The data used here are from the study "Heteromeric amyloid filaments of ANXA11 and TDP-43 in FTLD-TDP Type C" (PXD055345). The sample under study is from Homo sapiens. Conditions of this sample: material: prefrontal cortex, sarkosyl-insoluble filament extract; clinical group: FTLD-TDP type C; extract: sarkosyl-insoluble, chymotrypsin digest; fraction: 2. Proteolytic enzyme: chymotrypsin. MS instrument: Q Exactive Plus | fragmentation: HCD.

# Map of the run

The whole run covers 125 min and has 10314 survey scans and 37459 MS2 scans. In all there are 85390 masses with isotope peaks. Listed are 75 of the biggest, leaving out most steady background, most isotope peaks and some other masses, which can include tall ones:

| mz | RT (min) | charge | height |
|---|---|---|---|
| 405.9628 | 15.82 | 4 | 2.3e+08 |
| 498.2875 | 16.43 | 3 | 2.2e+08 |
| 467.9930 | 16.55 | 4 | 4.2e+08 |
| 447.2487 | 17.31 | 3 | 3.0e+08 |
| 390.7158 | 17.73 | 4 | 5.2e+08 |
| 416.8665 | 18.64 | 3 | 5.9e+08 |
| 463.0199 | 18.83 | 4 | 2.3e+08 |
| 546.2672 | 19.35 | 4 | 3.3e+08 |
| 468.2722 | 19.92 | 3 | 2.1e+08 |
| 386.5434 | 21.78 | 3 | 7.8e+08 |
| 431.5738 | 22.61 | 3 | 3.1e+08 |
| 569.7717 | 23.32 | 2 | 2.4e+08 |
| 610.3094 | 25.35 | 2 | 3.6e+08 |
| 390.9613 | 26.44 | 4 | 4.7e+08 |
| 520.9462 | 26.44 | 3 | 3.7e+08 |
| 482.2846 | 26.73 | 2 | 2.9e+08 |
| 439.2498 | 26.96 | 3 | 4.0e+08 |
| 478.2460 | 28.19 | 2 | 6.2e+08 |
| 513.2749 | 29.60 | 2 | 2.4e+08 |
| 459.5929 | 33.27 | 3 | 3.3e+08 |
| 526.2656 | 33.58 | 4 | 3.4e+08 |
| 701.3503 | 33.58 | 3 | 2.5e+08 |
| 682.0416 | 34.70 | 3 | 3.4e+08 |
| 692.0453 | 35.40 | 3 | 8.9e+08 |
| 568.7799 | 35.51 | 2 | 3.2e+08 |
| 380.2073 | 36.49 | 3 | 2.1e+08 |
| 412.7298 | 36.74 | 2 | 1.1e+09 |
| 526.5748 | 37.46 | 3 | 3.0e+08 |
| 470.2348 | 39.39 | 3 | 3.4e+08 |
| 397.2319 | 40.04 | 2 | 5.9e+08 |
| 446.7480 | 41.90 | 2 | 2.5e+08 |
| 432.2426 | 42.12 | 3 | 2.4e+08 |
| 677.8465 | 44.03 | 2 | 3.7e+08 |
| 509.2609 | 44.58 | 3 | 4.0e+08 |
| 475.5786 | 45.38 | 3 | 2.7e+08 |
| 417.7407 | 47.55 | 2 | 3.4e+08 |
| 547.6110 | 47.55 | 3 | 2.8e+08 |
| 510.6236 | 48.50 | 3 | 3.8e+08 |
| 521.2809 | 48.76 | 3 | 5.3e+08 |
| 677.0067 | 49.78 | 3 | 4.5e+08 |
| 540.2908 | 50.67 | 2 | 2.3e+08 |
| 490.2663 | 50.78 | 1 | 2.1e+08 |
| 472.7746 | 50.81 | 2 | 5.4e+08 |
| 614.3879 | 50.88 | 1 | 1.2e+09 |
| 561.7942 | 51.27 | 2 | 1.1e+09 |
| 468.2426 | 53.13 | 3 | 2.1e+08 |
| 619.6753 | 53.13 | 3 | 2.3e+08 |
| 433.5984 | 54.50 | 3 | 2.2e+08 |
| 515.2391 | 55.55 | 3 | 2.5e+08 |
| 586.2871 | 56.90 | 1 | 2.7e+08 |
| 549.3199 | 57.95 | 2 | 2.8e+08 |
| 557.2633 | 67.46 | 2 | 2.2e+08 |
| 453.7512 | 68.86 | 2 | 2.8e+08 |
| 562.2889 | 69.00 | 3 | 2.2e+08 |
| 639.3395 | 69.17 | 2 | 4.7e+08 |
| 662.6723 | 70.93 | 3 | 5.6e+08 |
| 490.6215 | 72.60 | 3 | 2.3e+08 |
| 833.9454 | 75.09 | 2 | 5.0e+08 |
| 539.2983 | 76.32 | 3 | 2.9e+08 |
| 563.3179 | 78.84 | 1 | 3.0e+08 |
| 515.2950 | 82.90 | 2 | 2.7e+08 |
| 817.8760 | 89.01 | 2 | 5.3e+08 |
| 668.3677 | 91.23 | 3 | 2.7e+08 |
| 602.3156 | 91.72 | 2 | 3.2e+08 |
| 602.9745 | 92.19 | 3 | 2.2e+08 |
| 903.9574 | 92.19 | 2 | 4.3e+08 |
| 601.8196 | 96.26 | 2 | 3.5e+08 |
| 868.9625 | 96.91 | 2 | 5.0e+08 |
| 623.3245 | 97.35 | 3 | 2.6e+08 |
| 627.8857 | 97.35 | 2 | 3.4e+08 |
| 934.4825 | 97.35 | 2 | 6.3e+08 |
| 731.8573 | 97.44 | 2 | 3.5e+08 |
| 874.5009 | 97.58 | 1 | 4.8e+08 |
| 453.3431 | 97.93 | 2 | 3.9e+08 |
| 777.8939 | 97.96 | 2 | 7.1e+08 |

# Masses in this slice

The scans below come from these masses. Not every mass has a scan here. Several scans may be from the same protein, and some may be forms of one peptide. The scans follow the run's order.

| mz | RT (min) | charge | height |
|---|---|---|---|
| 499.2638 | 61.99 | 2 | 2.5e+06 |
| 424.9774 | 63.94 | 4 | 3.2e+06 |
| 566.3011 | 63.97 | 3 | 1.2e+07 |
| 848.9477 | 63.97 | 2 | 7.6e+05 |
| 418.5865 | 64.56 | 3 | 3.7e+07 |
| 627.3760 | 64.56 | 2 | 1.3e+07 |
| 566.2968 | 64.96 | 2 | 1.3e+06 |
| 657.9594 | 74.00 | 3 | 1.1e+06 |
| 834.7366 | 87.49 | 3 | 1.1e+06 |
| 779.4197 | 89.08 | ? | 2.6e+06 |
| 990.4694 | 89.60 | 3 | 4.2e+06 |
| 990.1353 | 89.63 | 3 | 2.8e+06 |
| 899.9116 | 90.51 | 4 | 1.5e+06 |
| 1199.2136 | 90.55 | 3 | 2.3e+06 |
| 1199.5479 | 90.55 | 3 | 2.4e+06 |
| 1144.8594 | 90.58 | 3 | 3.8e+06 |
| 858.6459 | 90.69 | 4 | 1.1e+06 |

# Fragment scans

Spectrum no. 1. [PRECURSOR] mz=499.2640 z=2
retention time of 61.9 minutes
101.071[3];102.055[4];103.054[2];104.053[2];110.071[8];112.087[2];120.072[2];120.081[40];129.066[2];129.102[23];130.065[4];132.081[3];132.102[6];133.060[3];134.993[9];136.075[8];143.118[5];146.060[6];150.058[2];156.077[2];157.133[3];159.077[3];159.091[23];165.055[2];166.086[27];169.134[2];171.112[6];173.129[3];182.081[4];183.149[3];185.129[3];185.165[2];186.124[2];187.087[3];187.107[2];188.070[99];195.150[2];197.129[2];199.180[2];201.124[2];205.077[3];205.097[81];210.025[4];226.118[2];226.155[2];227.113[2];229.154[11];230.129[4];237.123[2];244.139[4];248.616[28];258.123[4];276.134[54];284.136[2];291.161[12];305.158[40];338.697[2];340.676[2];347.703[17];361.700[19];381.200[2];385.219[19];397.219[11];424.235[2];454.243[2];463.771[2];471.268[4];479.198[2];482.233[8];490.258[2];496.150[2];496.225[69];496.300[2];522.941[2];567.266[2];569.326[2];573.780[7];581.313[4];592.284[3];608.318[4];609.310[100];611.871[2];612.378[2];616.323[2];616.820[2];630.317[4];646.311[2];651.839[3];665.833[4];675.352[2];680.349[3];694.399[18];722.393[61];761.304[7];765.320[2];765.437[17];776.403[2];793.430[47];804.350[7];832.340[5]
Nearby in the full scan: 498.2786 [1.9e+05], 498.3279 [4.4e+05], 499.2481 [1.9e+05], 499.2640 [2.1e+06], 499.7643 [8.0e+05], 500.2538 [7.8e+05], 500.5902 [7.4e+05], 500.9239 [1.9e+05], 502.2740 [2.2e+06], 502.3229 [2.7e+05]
Peptide call: SRHDIIAW (0.99)
Annotated peaks: immonium H at 110.07 | immonium R-NH3 at 112.09 | int. IA-CO at 157.13 | immonium W at 159.09 | int. IA at 185.13 | y_1-H2O at 187.09 | y_1 at 205.10 | b_2-NH3 at 227.11 | b_2 at 244.14 | b_4++ at 248.62 | y_2-H2O at 258.12 | y_2 at 276.13 | b_5++ at 305.16 | b_6++ at 361.70 | b_3 at 381.20 | b_7++ at 397.22 | b_4-NH3 at 479.20 | precursor-H2O++ at 490.26 | b_4 at 496.23 | a_5 at 581.31 | b_5-NH3 at 592.28 | b_5 at 609.31 | a_6 at 694.40 | b_6 at 722.39 | a_7 at 765.44 | b_7-NH3 at 776.40 | b_7 at 793.43

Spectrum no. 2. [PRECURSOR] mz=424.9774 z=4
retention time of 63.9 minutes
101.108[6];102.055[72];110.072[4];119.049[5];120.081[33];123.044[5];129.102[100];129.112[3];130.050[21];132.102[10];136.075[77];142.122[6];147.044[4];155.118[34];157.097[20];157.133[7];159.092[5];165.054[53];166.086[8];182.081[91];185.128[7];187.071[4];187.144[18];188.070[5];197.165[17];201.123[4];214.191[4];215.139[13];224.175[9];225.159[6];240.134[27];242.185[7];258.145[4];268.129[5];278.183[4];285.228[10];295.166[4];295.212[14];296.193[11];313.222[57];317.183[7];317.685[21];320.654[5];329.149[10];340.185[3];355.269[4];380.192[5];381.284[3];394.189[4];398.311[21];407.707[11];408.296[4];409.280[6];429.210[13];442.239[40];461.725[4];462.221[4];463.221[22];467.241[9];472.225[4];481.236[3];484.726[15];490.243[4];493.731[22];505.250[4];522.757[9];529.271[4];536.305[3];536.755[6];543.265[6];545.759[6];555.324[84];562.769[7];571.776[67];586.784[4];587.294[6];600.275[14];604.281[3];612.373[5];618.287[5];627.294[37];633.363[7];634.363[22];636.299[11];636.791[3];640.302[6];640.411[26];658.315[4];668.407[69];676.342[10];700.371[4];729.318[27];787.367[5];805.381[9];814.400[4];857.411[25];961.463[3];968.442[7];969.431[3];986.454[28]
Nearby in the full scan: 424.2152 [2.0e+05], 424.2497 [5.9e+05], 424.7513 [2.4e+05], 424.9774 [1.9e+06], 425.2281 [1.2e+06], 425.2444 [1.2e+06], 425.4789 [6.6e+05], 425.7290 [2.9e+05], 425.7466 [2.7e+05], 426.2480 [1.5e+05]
Peptide call: KLALEGVEKERDFY (0.99)
Annotated peaks: a_1 at 101.11 | immonium E at 102.06 | immonium F at 120.08 | int. GV-CO at 129.10 | immonium R at 129.11 | immonium Y at 136.08 | int. GV at 157.10 | int. LA-CO at 157.13 | y_1 at 182.08 | int. LA at 185.13 | int. EG at 187.07 | a_2 at 214.19 | b_2-H2O at 224.18 | b_2-NH3 at 225.16 | int. EK-H2O at 240.13 | b_2 at 242.19 | int. EK at 258.15 | a_3 at 285.23 | b_3-H2O at 295.21 | b_3-NH3 at 296.19 | b_3 at 313.22 | y_2 at 329.15 | b_4-H2O at 408.30 | b_4-NH3 at 409.28 | y_6++ at 429.21 | y_7-H2O++ at 484.73 | y_7++ at 493.73 | int. KERD at 529.27 | y_8++ at 543.27 | y_9-H2O++ at 562.77 | y_9++ at 571.78 | y_4 at 600.28 | b_6 at 612.37 | y_10-H2O++ at 627.29 | y_10++ at 636.30 | y_5 at 729.32 | y_6 at 857.41 | y_7-H2O at 968.44 | y_7-NH3 at 969.43 | y_7 at 986.45

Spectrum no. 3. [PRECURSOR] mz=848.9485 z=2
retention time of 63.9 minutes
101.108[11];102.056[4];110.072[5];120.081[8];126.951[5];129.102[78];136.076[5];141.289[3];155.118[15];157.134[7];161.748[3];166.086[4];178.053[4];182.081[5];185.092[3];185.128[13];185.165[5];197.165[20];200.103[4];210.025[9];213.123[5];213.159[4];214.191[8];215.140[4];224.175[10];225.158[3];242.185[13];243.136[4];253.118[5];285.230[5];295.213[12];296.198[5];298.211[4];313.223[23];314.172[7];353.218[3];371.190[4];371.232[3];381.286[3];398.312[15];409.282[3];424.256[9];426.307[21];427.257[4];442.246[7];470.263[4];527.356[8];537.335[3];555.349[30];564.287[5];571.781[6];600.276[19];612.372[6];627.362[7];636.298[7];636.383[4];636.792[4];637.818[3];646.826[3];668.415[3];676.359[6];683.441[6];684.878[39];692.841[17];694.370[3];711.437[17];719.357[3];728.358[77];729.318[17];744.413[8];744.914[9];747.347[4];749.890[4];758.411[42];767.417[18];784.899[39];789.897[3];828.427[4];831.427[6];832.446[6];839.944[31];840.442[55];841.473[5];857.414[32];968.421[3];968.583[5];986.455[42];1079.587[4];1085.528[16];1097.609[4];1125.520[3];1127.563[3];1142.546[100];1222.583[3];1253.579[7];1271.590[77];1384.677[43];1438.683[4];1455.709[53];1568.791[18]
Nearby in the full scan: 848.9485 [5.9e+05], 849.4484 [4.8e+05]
Same neutral mass as scan 2, in a different charge state and at about the same time. The peaks in common include scan 2's b_6, y_1, y_4, y_5, y_6, y_7, y_9++ and y_10++.
Peptide call: KLALEGVEKERDFY (0.99)
Annotated peaks: a_1 at 101.11 | immonium E at 102.06 | immonium F at 120.08 | immonium Y at 136.08 | int. LA-CO at 157.13 | y_1 at 182.08 | int. LA at 185.13 | a_2 at 214.19 | int. LE-CO at 215.14 | b_2-H2O at 224.18 | b_2-NH3 at 225.16 | b_2 at 242.19 | int. LE at 243.14 | a_3 at 285.23 | b_3-H2O at 295.21 | b_3-NH3 at 296.20 | int. LAL at 298.21 | b_3 at 313.22 | int. ALE at 314.17 | int. ALEG at 371.19 | a_4 at 398.31 | b_4-NH3 at 409.28 | b_4 at 426.31 | int. LALE at 427.26 | a_5 at 527.36 | b_5-H2O at 537.34 | b_5 at 555.35 | y_9++ at 571.78 | y_4 at 600.28 | b_6 at 612.37 | b_11++ at 627.36 | y_10++ at 636.30 | b_12-NH3++ at 676.36 | a_7 at 683.44 | b_12++ at 684.88 | y_11++ at 692.84 | b_7 at 711.44 | y_12-H2O++ at 719.36 | y_12++ at 728.36 | y_5 at 729.32 | b_13-NH3++ at 749.89 | b_13++ at 758.41 | y_13++ at 784.90 | precursor-H2O++ at 839.94 | precursor-NH3++ at 840.44 | y_6 at 857.41 | b_9 at 968.58 | y_7 at 986.46 | y_8 at 1085.53 | b_10 at 1097.61 | y_9-NH3 at 1125.52 | y_9 at 1142.55 | y_10-H2O at 1253.58 | y_10 at 1271.59 | y_11 at 1384.68 | y_12-NH3 at 1438.68 | y_12 at 1455.71 | y_13 at 1568.79

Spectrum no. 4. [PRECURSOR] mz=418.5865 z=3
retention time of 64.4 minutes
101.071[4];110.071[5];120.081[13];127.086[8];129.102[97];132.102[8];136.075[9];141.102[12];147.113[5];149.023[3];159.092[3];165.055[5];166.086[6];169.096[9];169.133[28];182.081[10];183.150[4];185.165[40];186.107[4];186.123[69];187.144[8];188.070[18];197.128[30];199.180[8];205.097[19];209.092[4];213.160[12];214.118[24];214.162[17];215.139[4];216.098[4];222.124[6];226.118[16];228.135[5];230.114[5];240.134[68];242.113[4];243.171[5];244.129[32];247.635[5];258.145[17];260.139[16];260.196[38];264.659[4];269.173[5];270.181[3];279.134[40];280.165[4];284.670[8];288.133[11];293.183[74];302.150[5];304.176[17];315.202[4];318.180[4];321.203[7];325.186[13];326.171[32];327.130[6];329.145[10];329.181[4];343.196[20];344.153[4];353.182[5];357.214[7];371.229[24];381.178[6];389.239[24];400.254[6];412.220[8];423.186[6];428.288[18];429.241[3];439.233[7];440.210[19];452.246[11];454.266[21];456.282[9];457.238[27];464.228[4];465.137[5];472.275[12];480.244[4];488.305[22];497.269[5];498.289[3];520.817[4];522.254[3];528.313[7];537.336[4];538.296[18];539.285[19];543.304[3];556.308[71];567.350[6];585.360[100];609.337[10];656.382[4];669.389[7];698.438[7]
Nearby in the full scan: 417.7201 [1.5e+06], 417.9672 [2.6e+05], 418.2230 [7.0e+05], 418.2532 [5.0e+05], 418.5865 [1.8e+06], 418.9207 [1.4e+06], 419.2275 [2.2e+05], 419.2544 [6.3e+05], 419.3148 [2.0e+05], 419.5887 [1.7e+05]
Peptide call: NVDKVIPVEKL (0.99)
Annotated peaks: y_1 at 132.10 | a_2 at 186.12 | b_2 at 214.12 | y_2-NH3 at 243.17 | y_2 at 260.20 | y_5-NH3++ at 284.67 | y_5++ at 293.18 | int. PVE at 326.17 | b_3 at 329.15 | int. VDK at 343.20 | int. VEK at 357.21 | y_3-H2O at 371.23 | y_3 at 389.24 | b_4-H2O at 439.23 | b_4-NH3 at 440.21 | int. PVEK at 454.27 | int. DKVI at 456.28 | b_4 at 457.24 | y_4 at 488.31 | y_9++ at 520.82 | a_5 at 528.31 | b_5-H2O at 538.30 | b_5-NH3 at 539.29 | b_5 at 556.31 | y_5-H2O at 567.35 | y_5 at 585.36 | b_6 at 669.39 | y_6 at 698.44

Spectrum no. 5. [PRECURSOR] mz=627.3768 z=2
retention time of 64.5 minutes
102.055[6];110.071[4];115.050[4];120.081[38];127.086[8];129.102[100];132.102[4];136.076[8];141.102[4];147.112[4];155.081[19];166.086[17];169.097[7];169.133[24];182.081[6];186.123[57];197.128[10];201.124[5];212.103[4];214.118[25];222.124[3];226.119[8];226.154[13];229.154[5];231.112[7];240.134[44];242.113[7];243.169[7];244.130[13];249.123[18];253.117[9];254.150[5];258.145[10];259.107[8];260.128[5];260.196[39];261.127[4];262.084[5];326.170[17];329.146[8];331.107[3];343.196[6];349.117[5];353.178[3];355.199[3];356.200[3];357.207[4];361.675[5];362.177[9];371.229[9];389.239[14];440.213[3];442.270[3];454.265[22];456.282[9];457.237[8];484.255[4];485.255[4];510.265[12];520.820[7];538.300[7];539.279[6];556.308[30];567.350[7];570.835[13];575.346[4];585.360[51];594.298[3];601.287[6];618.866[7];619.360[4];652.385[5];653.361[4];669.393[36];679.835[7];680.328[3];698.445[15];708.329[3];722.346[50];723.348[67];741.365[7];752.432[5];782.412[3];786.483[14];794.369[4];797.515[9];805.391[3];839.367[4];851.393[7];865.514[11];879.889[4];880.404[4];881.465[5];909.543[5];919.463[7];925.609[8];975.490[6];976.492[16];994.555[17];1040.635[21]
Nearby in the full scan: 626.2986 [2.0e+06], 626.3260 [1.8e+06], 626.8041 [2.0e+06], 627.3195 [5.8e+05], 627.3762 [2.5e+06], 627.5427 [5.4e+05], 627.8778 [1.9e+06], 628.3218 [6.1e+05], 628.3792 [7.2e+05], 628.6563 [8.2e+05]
The same neutral mass as scan 4, in a different charge state and at about the same time. Recurring here: that scan's b_5, b_6, y_1, y_2, y_3, y_5, y_6 and y_9++.
Peptide call: NVDKVIPVEKL (0.99)
Annotated peaks: immonium E at 102.06 | y_1 at 132.10 | a_2 at 186.12 | b_2 at 214.12 | y_2-NH3 at 243.17 | y_2 at 260.20 | int. PVE at 326.17 | b_3 at 329.15 | int. VDK at 343.20 | y_3-H2O at 371.23 | y_3 at 389.24 | b_4-NH3 at 440.21 | int. PVEK at 454.27 | int. DKVI at 456.28 | b_4 at 457.24 | y_9++ at 520.82 | b_5-H2O at 538.30 | b_5-NH3 at 539.28 | b_5 at 556.31 | y_5-H2O at 567.35 | y_5 at 585.36 | precursor-NH3++ at 618.87 | b_6 at 669.39 | y_6 at 698.45 | y_7 at 797.52 | b_8 at 865.51 | y_8 at 925.61 | b_9 at 994.56 | y_9 at 1040.64

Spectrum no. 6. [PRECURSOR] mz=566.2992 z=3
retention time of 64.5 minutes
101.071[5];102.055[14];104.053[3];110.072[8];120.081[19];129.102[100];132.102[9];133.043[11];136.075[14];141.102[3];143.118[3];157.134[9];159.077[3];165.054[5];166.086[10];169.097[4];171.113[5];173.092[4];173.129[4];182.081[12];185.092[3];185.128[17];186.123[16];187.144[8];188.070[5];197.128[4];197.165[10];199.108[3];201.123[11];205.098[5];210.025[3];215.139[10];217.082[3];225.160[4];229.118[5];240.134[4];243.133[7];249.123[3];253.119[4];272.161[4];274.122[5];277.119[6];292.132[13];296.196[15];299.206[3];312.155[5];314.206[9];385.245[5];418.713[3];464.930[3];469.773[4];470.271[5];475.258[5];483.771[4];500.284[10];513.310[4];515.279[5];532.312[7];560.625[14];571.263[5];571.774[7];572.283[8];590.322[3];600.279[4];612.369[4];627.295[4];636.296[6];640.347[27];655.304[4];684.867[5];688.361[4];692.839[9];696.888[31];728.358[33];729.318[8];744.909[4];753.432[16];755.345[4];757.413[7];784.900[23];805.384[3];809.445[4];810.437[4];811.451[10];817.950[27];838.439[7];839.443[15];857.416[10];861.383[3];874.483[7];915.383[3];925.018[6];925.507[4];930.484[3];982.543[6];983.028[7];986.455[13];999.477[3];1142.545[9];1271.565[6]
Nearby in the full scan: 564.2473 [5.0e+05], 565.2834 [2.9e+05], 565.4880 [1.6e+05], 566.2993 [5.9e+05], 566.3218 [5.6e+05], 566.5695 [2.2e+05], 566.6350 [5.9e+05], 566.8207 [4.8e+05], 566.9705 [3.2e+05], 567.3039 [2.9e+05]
Same neutral mass as scan 2, at another charge. Recurring here: that scan's b_6, y_1, y_4, y_5, y_6, y_7, y_9++ and y_10++.
Peptide call: KLALEGVEKERDFY (0.99)
Annotated peaks: immonium E at 102.06 | immonium F at 120.08 | immonium Y at 136.08 | y_1 at 182.08 | b_2-NH3 at 225.16 | y_4-NH3++ at 292.13 | b_3-NH3 at 296.20 | precursor-NH3+++ at 560.63 | y_9++ at 571.77 | y_4 at 600.28 | b_6 at 612.37 | y_10-H2O++ at 627.30 | y_10++ at 636.30 | y_11++ at 692.84 | y_12++ at 728.36 | y_5 at 729.32 | y_13++ at 784.90 | y_6 at 857.42 | y_7 at 986.46 | y_9 at 1142.55

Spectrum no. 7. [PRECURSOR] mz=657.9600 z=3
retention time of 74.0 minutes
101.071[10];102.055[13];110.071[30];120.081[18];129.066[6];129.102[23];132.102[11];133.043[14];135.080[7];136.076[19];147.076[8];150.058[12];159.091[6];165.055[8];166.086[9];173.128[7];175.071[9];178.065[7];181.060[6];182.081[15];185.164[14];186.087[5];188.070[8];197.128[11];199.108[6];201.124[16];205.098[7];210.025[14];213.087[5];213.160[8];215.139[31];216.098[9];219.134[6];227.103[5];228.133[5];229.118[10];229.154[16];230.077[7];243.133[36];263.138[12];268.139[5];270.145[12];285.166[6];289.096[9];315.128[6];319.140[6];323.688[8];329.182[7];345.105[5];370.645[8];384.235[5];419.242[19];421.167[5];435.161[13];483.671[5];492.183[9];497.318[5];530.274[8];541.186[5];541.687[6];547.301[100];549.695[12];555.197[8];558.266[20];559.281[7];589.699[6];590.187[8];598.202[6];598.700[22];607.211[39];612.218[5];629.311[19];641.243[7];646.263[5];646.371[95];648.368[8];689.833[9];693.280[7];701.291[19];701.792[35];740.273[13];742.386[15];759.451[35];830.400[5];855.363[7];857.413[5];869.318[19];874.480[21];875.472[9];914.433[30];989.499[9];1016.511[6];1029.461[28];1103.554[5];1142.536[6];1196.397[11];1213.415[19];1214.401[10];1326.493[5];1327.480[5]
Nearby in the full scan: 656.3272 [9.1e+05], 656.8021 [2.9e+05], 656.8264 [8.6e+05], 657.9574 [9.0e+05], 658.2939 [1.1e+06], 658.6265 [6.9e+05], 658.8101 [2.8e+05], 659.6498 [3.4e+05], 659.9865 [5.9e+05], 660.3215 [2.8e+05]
Peptide call: C(cam)QEHGQENDDLVQRLM (0.99)
Annotated peaks: immonium Q at 101.07 | immonium E at 102.06 | immonium H at 110.07 | a_1 at 133.04 | y_1 at 150.06 | int. LV-CO at 185.16 | int. GQ at 186.09 | int. DL-CO at 201.12 | int. LV at 213.16 | int. VQ at 228.13 | int. DL at 229.12 | int. ND at 230.08 | y_2 at 263.14 | int. QR at 285.17 | b_2 at 289.10 | int. GQE at 315.13 | y_5++ at 323.69 | int. NDD at 345.11 | b_6++ at 370.65 | int. VQR at 384.24 | y_3 at 419.24 | b_7++ at 435.16 | b_8-NH3++ at 483.67 | b_8++ at 492.18 | int. LVQR at 497.32 | y_4-NH3 at 530.27 | b_9-NH3++ at 541.19 | b_9-NH3++ M+1 at 541.69 | y_4 at 547.30 | b_9++ at 549.70 | b_4 at 555.20 | b_10-H2O++ at 598.20 | b_10-NH3++ at 598.70 | b_10++ at 607.21 | b_5 at 612.22 | y_5 at 646.37 | b_6 at 740.27 | y_6 at 759.45 | b_14++ at 855.36 | b_7 at 869.32 | y_7 at 874.48 | y_8 at 989.50 | y_9 at 1103.55 | b_10-NH3 at 1196.40 | b_10 at 1213.42 | b_11 at 1326.49

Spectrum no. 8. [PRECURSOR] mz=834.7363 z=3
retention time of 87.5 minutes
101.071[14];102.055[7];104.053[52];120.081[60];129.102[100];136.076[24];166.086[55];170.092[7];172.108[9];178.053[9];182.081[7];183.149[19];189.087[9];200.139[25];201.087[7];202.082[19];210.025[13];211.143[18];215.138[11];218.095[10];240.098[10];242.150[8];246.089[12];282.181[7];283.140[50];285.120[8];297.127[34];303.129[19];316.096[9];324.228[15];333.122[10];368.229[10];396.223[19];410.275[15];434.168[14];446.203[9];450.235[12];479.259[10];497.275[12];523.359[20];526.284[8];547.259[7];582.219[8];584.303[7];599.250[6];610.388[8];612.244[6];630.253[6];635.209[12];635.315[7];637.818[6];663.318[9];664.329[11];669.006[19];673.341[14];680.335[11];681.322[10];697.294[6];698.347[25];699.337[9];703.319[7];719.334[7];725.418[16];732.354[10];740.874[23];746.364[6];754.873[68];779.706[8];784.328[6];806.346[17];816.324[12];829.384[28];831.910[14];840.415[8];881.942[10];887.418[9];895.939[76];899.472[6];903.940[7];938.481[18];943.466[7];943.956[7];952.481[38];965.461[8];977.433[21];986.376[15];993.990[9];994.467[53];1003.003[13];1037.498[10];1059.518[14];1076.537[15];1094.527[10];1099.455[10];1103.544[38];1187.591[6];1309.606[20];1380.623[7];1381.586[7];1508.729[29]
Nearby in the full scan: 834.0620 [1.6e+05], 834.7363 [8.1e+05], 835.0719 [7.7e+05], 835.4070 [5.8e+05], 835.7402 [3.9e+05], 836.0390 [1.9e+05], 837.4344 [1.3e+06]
Peptide call: KAPILSDSSC(cam)KSAYPGQITSNMF (0.99)
Annotated peaks: immonium Q at 101.07 | immonium M at 104.05 | immonium F at 120.08 | immonium Y at 136.08 | y_1 at 166.09 | int. PI-CO at 183.15 | int. TS at 189.09 | b_2 at 200.14 | int. SN at 202.08 | int. PI at 211.14 | int. IT at 215.14 | int. NM-CO at 218.10 | int. QI at 242.15 | int. NM at 246.09 | int. API at 282.18 | int. PGQ at 283.14 | int. TSN-H2O at 285.12 | y_2 at 297.13 | int. TSN at 303.13 | int. PIL at 324.23 | int. SNM at 333.12 | int. PGQI at 396.22 | b_4 at 410.28 | int. TSNM at 434.17 | int. YPGQ at 446.20 | int. KSAY at 450.24 | b_5 at 523.36 | int. PILSD at 526.28 | y_5-NH3 at 582.22 | int. PGQITS at 584.30 | y_5 at 599.25 | b_6 at 610.39 | b_12++ at 637.82 | b_13-H2O++ at 664.33 | b_13++ at 673.34 | b_7 at 725.42 | b_14-NH3++ at 746.36 | b_14++ at 754.87 | b_16++ at 831.91 | b_17-NH3++ at 887.42 | b_17++ at 895.94 | b_9 at 899.47 | b_18-H2O++ at 943.47 | b_18++ at 952.48 | y_9-NH3 at 977.43 | b_19-H2O++ at 993.99 | y_9 at 994.47 | b_19++ at 1003.00 | b_10 at 1059.52 | b_21-H2O++ at 1094.53 | b_21++ at 1103.54 | b_14 at 1508.73

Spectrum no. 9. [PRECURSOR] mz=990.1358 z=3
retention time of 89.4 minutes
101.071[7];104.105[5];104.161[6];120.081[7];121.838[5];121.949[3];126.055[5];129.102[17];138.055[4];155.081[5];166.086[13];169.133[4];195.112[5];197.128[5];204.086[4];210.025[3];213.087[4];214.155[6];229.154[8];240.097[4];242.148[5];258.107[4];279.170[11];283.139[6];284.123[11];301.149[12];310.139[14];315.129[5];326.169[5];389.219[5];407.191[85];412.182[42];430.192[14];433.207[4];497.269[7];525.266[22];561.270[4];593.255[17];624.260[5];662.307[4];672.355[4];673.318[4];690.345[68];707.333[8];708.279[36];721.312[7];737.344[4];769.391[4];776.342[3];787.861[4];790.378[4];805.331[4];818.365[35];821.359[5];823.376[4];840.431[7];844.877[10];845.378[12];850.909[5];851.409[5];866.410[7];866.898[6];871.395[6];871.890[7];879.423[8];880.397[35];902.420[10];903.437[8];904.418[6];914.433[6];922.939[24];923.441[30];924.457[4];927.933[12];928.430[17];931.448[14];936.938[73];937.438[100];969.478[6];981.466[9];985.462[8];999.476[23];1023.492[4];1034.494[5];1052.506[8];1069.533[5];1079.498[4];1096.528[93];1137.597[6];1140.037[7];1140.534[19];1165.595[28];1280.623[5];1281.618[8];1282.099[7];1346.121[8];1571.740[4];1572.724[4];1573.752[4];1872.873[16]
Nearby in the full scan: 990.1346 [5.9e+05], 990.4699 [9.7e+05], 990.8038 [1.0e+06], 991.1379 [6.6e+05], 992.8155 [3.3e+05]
Peptide call: DGKEYDPVEARQGQDAIPPPDPGEQIF (0.99)
Annotated peaks: immonium Q at 101.07 | immonium F at 120.08 | int. PG at 155.08 | y_1 at 166.09 | int. PV-CO at 169.13 | int. PP at 195.11 | int. PV at 197.13 | int. DP at 213.09 | int. QI-CO at 214.16 | int. EQ-H2O at 240.10 | int. QI at 242.15 | int. EQ at 258.11 | y_2 at 279.17 | b_3-H2O at 283.14 | b_3-NH3 at 284.12 | b_3 at 301.15 | int. PPD at 310.14 | int. QDA at 315.13 | int. PVE at 326.17 | y_3-H2O at 389.22 | int. PPPD at 407.19 | b_4-H2O at 412.18 | b_4 at 430.19 | int. PGEQI at 525.27 | b_5 at 593.26 | int. PDPGEQ at 624.26 | y_6-NH3 at 673.32 | y_6 at 690.35 | b_6 at 708.28 | b_7 at 805.33 | b_15++ at 844.88 | b_15++ M+1 at 845.38 | b_16-H2O++ at 871.40 | b_16-NH3++ at 871.89 | b_16++ at 880.40 | y_8 at 902.42 | y_17-NH3++ at 924.46 | b_17-H2O++ at 927.93 | b_17-NH3++ at 928.43 | b_17++ at 936.94 | b_17++ M+1 at 937.44 | y_9-H2O at 981.47 | b_18++ at 985.46 | y_9 at 999.48 | y_10-NH3 at 1079.50 | y_10 at 1096.53 | b_21++ at 1140.04 | b_17 at 1872.87

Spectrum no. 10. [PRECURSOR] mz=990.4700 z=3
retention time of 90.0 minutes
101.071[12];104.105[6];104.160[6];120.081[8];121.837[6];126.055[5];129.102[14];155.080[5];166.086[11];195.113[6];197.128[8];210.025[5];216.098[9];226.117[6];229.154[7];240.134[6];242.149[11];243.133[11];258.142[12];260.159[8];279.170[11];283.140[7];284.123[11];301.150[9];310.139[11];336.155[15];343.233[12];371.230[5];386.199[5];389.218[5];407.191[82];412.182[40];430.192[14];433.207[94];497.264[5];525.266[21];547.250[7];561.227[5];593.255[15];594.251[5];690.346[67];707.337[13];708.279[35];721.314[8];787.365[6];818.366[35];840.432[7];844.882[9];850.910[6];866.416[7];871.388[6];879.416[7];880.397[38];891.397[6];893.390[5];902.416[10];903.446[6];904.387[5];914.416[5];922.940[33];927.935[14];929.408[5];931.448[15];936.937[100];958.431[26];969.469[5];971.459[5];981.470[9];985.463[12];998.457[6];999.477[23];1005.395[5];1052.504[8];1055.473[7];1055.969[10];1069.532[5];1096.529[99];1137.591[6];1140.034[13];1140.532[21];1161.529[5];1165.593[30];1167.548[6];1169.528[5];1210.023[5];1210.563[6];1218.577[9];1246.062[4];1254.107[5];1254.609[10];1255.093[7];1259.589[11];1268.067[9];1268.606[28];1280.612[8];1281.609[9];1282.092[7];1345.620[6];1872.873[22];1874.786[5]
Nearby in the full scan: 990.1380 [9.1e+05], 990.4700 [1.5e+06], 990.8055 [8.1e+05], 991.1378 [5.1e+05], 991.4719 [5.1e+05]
Peptide call: DGKEYDPVEARQGQDAIPPPDPGEQIF via the M+1 peak (0.99)
Annotated peaks: immonium Q at 101.07 | immonium F at 120.08 | int. PG at 155.08 | y_1 at 166.09 | int. PP at 195.11 | int. PV at 197.13 | int. KE-H2O at 240.13 | int. QI at 242.15 | int. KE at 258.14 | y_2 at 279.17 | b_3-H2O at 283.14 | b_3-NH3 at 284.12 | b_3 at 301.15 | int. PPD at 310.14 | y_3-H2O at 389.22 | int. PPPD at 407.19 | b_4-H2O at 412.18 | b_4 at 430.19 | int. PGEQI at 525.27 | b_5 at 593.26 | y_6 at 690.35 | b_6 at 708.28 | b_14++ at 787.37 | b_15++ at 844.88 | b_16-H2O++ at 871.39 | b_16++ at 880.40 | y_8 at 902.42 | b_17-H2O++ at 927.94 | b_17++ at 936.94 | y_9-H2O at 981.47 | b_18++ at 985.46 | y_9 at 999.48 | y_10 at 1096.53 | b_21++ at 1140.03 | b_21++ M+1 at 1140.53 | b_25++ at 1345.62 | b_17 at 1872.87

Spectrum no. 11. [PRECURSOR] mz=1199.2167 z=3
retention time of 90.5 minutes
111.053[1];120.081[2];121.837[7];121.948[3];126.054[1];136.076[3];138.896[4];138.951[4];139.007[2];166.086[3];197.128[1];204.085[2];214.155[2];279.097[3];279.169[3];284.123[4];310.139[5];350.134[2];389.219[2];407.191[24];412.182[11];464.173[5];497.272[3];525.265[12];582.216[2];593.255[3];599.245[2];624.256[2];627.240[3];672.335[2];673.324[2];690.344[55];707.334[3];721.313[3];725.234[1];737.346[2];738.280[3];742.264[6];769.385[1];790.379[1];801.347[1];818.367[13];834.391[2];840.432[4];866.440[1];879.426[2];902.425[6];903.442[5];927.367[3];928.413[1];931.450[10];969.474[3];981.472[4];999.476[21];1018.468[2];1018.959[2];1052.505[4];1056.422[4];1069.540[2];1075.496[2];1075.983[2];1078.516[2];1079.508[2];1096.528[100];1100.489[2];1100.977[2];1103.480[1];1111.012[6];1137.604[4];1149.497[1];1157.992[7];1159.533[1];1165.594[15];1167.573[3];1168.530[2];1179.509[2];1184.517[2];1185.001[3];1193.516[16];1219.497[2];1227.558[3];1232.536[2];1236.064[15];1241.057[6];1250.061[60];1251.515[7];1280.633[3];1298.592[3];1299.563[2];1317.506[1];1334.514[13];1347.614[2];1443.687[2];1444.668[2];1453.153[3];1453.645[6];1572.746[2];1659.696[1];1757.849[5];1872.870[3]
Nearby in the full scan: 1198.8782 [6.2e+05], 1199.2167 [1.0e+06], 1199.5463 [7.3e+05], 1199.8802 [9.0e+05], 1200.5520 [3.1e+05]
Peptide call: YDANYDGKEYDPVEARQGQDAIPPPDPGEQIF via the M+1 peak (0.99)
Annotated peaks: immonium F at 120.08 | immonium Y at 136.08 | y_1 at 166.09 | int. PV at 197.13 | b_2 at 279.10 | y_2 at 279.17 | int. PGE at 284.12 | int. PPD at 310.14 | b_3 at 350.13 | y_3-H2O at 389.22 | int. PPPD at 407.19 | int. PGEQ at 412.18 | b_4 at 464.17 | int. PGEQI at 525.27 | int. PPDPGE at 593.26 | a_5 at 599.25 | b_5 at 627.24 | y_6-H2O at 672.34 | y_6-NH3 at 673.32 | y_6 at 690.34 | b_6-NH3 at 725.23 | b_6 at 742.26 | y_8 at 902.43 | b_8 at 927.37 | y_9-H2O at 981.47 | y_9 at 999.48 | b_9 at 1056.42 | y_10-H2O at 1078.52 | y_10-NH3 at 1079.51 | y_10 at 1096.53 | b_19++ at 1100.49 | b_20-NH3++ at 1149.50 | b_20++ at 1157.99 | b_21-H2O++ at 1184.52 | b_21-NH3++ at 1185.00 | b_21++ at 1193.52 | b_10 at 1219.50 | b_22-H2O++ at 1241.06 | b_22++ at 1250.06 | y_12 at 1280.63 | b_23++ at 1298.59 | b_11-NH3 at 1317.51 | b_11 at 1334.51 | b_26++ at 1453.15 | b_26++ M+1 at 1453.65 | b_14 at 1659.70

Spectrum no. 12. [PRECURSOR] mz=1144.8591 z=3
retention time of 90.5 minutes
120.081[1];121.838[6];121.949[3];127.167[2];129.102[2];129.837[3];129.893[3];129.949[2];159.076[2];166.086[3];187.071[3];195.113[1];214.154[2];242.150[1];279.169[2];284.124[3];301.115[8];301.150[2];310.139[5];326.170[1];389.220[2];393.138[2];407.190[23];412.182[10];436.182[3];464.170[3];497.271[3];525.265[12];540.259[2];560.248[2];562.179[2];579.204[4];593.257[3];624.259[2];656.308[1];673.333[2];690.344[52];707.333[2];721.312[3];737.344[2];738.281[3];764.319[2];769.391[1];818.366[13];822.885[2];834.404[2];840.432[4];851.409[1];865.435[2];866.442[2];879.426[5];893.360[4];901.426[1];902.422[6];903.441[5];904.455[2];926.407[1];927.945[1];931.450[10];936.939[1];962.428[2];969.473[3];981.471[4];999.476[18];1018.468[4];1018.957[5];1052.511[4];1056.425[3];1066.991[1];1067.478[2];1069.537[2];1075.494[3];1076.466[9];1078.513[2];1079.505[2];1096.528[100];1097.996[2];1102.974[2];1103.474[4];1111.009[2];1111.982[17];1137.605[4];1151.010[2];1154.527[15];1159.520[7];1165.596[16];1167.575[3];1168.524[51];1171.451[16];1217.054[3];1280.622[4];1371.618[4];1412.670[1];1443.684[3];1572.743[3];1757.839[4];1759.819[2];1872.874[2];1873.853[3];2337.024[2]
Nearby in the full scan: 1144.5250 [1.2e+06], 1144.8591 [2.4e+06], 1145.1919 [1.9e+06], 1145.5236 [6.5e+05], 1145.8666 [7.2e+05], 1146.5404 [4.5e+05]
Peptide call: DANYDGKEYDPVEARQGQDAIPPPDPGEQIF via the M+1 peak (0.99)
Annotated peaks: immonium F at 120.08 | a_2 at 159.08 | y_1 at 166.09 | b_2 at 187.07 | int. PP at 195.11 | int. QI-CO at 214.15 | int. QI at 242.15 | y_2 at 279.17 | int. PGE at 284.12 | b_3 at 301.12 | int. DGK at 301.15 | int. PPD at 310.14 | int. PVE at 326.17 | y_3-H2O at 389.22 | int. NYD at 393.14 | int. PPPD at 407.19 | int. PGEQ at 412.18 | int. PGEQI at 525.27 | b_5-NH3 at 562.18 | b_5 at 579.20 | int. PPDPGE at 593.26 | int. PDPGEQ at 624.26 | y_6 at 690.34 | b_7 at 764.32 | b_8 at 893.36 | y_8 at 902.42 | b_16++ at 926.41 | y_9-H2O at 981.47 | y_9 at 999.48 | b_18++ at 1018.96 | b_9 at 1056.43 | b_19++ at 1076.47 | y_10-H2O at 1078.51 | y_10-NH3 at 1079.51 | y_10 at 1096.53 | b_20-H2O++ at 1102.97 | b_20-NH3++ at 1103.47 | b_20++ at 1111.98 | b_21-H2O++ at 1159.52 | b_21++ at 1168.52 | b_10 at 1171.45 | b_22++ at 1217.05 | b_25++ at 1371.62

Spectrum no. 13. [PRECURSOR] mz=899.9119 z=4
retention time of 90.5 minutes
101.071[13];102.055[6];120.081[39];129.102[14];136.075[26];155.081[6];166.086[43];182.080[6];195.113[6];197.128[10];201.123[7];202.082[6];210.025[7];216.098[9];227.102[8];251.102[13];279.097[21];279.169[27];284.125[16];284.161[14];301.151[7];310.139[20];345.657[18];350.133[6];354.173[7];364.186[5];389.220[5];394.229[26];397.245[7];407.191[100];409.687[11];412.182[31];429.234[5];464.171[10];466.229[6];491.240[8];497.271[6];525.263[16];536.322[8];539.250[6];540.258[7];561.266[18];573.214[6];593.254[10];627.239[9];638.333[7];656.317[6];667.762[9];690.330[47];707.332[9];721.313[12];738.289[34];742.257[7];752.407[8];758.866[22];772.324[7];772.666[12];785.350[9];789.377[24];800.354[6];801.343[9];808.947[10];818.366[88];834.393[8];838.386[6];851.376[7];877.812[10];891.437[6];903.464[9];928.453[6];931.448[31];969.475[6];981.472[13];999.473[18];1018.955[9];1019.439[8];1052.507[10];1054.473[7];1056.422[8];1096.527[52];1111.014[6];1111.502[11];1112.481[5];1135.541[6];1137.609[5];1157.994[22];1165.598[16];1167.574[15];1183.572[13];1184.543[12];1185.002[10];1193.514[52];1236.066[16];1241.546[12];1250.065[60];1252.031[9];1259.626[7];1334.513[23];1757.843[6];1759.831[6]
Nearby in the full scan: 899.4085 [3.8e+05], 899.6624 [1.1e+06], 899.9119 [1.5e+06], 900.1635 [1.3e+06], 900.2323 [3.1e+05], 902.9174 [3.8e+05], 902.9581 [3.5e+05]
Peptide call: YDANYDGKEYDPVEARQGQDAIPPPDPGEQIF via the M+2 peak (0.90)
Annotated peaks: immonium Q at 101.07 | immonium E at 102.06 | immonium F at 120.08 | immonium Y at 136.08 | y_1 at 166.09 | a_2 at 251.10 | b_2 at 279.10 | y_2 at 279.17 | int. PGE at 284.13 | int. DGK at 301.15 | int. PPD at 310.14 | b_3 at 350.13 | y_3-H2O at 389.22 | int. PPPD at 407.19 | int. PGEQ at 412.18 | b_4 at 464.17 | int. PGEQI at 525.26 | int. PPPDPG at 561.27 | int. PPDPGE at 593.25 | b_5 at 627.24 | b_11++ at 667.76 | b_6 at 742.26 | b_20+++ at 772.32 | y_9-H2O at 981.47 | y_9 at 999.47 | b_9 at 1056.42 | y_10 at 1096.53 | b_20++ at 1157.99 | b_21-NH3++ at 1185.00 | b_21++ at 1193.51 | b_22-NH3++ at 1241.55 | b_22++ at 1250.07 | b_11 at 1334.51

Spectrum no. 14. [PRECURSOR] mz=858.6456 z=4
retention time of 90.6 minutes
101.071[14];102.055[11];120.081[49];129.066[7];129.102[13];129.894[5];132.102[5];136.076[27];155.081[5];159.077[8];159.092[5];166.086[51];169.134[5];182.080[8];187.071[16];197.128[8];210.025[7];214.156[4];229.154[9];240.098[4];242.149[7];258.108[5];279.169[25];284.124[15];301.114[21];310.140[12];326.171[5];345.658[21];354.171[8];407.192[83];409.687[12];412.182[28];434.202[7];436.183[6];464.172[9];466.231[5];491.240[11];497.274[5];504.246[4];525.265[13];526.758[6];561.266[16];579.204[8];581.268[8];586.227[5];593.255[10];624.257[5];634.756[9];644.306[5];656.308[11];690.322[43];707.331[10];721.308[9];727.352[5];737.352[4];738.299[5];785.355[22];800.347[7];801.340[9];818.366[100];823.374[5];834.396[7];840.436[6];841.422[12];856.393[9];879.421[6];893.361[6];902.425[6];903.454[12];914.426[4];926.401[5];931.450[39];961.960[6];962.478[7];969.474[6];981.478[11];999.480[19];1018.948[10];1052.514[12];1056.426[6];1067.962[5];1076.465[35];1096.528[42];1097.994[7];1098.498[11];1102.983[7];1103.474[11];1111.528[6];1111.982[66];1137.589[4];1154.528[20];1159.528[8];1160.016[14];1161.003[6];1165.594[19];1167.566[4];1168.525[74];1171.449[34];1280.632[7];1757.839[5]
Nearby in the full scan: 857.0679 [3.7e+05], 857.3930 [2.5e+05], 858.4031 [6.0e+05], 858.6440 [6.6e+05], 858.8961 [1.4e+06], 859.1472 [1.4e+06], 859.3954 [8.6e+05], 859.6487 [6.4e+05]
Against scan 9, the neutral mass is about 463.17 Da heavier. The peaks in common include scan 9's y_1, y_2, y_8, y_9 and y_10. Moved by the same mass, divided by the ion's charge: scan 9's b_4 to 893.36 (b_8 here), b_5 to 1056.43 (b_9 here), b_6 to 1171.45 (b_10 here), b_15++ to 1076.47 (b_19++ here), b_16++ to 1111.98 (b_20++ here).
Peptide call: DANYDGKEYDPVEARQGQDAIPPPDPGEQIF (0.99)
Annotated peaks: immonium Q at 101.07 | immonium E at 102.06 | immonium F at 120.08 | immonium Y at 136.08 | int. PG at 155.08 | a_2 at 159.08 | y_1 at 166.09 | int. PV-CO at 169.13 | b_2 at 187.07 | int. PV at 197.13 | int. QI-CO at 214.16 | int. EQ-H2O at 240.10 | int. QI at 242.15 | int. EQ at 258.11 | y_2 at 279.17 | int. PGE at 284.12 | b_3 at 301.11 | int. PPD at 310.14 | int. PVE at 326.17 | int. PPPD at 407.19 | int. PGEQ at 412.18 | a_4 at 436.18 | b_4 at 464.17 | int. PPPDP at 504.25 | int. PGEQI at 525.27 | int. PPPDPG at 561.27 | b_5 at 579.20 | b_10++ at 586.23 | int. PPDPGE at 593.26 | int. PDPGEQ at 624.26 | b_11++ at 634.76 | b_8 at 893.36 | y_8 at 902.43 | b_16++ at 926.40 | y_9 at 999.48 | b_18++ at 1018.95 | b_9 at 1056.43 | b_19++ at 1076.47 | y_10 at 1096.53 | b_20-H2O++ at 1102.98 | b_20-NH3++ at 1103.47 | b_20++ at 1111.98 | b_21-H2O++ at 1159.53 | b_21-NH3++ at 1160.02 | b_21++ at 1168.53 | b_10 at 1171.45

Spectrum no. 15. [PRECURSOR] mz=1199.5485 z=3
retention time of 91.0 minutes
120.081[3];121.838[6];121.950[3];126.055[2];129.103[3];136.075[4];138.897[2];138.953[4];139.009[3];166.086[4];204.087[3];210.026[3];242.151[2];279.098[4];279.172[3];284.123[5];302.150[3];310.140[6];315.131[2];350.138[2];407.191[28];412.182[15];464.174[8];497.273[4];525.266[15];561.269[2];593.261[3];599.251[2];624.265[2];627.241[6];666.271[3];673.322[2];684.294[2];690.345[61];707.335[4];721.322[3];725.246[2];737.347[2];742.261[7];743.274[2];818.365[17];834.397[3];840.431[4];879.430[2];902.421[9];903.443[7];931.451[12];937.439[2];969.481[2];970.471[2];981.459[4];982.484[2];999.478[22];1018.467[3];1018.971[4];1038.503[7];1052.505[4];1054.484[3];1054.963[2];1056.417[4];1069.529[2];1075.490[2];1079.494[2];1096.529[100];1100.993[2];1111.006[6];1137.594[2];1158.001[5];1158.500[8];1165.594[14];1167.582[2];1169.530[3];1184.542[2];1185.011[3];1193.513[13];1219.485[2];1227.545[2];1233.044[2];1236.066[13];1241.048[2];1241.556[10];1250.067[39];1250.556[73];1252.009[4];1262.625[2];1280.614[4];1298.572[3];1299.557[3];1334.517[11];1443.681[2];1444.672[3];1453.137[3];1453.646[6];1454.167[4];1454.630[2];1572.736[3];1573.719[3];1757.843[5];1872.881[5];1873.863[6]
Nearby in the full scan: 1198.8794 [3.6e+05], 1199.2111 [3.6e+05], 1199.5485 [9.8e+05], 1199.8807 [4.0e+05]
Peptide call: YDANYDGKEYDPVEARQGQDAIPPPDPGEQIF via the M+2 peak (0.99)
Annotated peaks: immonium F at 120.08 | immonium Y at 136.08 | y_1 at 166.09 | int. QI at 242.15 | b_2 at 279.10 | y_2 at 279.17 | int. PGE at 284.12 | int. PPD at 310.14 | int. QDA at 315.13 | b_3 at 350.14 | int. PPPD at 407.19 | int. PGEQ at 412.18 | b_4 at 464.17 | int. PGEQI at 525.27 | int. PPPDPG at 561.27 | int. PDPGEQ at 624.27 | b_5 at 627.24 | y_6-NH3 at 673.32 | y_6 at 690.35 | b_6-NH3 at 725.25 | b_6 at 742.26 | y_8 at 902.42 | y_9-H2O at 981.46 | y_9 at 999.48 | b_9 at 1056.42 | y_10-NH3 at 1079.49 | y_10 at 1096.53 | b_20++ at 1158.00 | b_20++ M+1 at 1158.50 | b_21-NH3++ at 1185.01 | b_21++ at 1193.51 | b_10 at 1219.49 | b_22-H2O++ at 1241.05 | b_22-NH3++ at 1241.56 | b_22++ at 1250.07 | y_12-H2O at 1262.63 | b_23++ at 1298.57 | b_11 at 1334.52 | b_26++ at 1453.14 | b_26++ M+1 at 1453.65

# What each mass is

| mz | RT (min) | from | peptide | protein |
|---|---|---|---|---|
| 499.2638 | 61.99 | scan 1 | SRHDIIAW | MAPRE2 |
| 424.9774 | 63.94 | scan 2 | KLALEGVEKERDFY | MAPRE2 |
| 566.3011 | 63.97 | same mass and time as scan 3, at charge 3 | KLALEGVEKERDFY | MAPRE2 |
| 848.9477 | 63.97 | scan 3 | KLALEGVEKERDFY | MAPRE2 |
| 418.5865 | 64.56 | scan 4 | NVDKVIPVEKL | MAPRE2 |
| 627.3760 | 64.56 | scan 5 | NVDKVIPVEKL | MAPRE2 |
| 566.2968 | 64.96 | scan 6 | KLALEGVEKERDFY | MAPRE2 |
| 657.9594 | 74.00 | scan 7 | C(cam)QEHGQENDDLVQRLM | MAPRE2 |
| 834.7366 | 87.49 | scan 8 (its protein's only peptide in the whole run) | KAPILSDSSC(cam)KSAYPGQITSNMF | PRSS1 of Bos taurus, a contaminant (rests on one peptide) |
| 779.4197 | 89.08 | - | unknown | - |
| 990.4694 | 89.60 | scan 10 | DGKEYDPVEARQGQDAIPPPDPGEQIF via the M+1 peak | MAPRE2 |
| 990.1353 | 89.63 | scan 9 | DGKEYDPVEARQGQDAIPPPDPGEQIF | MAPRE2 |
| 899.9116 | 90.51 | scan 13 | YDANYDGKEYDPVEARQGQDAIPPPDPGEQIF via the M+2 peak | MAPRE2 |
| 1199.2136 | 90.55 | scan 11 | YDANYDGKEYDPVEARQGQDAIPPPDPGEQIF via the M+1 peak | MAPRE2 |
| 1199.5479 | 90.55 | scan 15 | YDANYDGKEYDPVEARQGQDAIPPPDPGEQIF via the M+2 peak | MAPRE2 |
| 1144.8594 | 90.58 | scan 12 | DANYDGKEYDPVEARQGQDAIPPPDPGEQIF via the M+1 peak | MAPRE2 |
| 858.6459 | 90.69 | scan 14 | DANYDGKEYDPVEARQGQDAIPPPDPGEQIF | MAPRE2 |

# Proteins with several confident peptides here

- Scans 1, 2, 3, 4, 5, 6, 7, 9, 10, 11, 12, 13, 14 and 15: 7 peptides of Microtubule-associated protein RP/EB family member 2 (MAPRE2, Q15555). These scans cover residues 59-66, 129-139, 158-189, 255-268 and 279-294 of its 327 residues.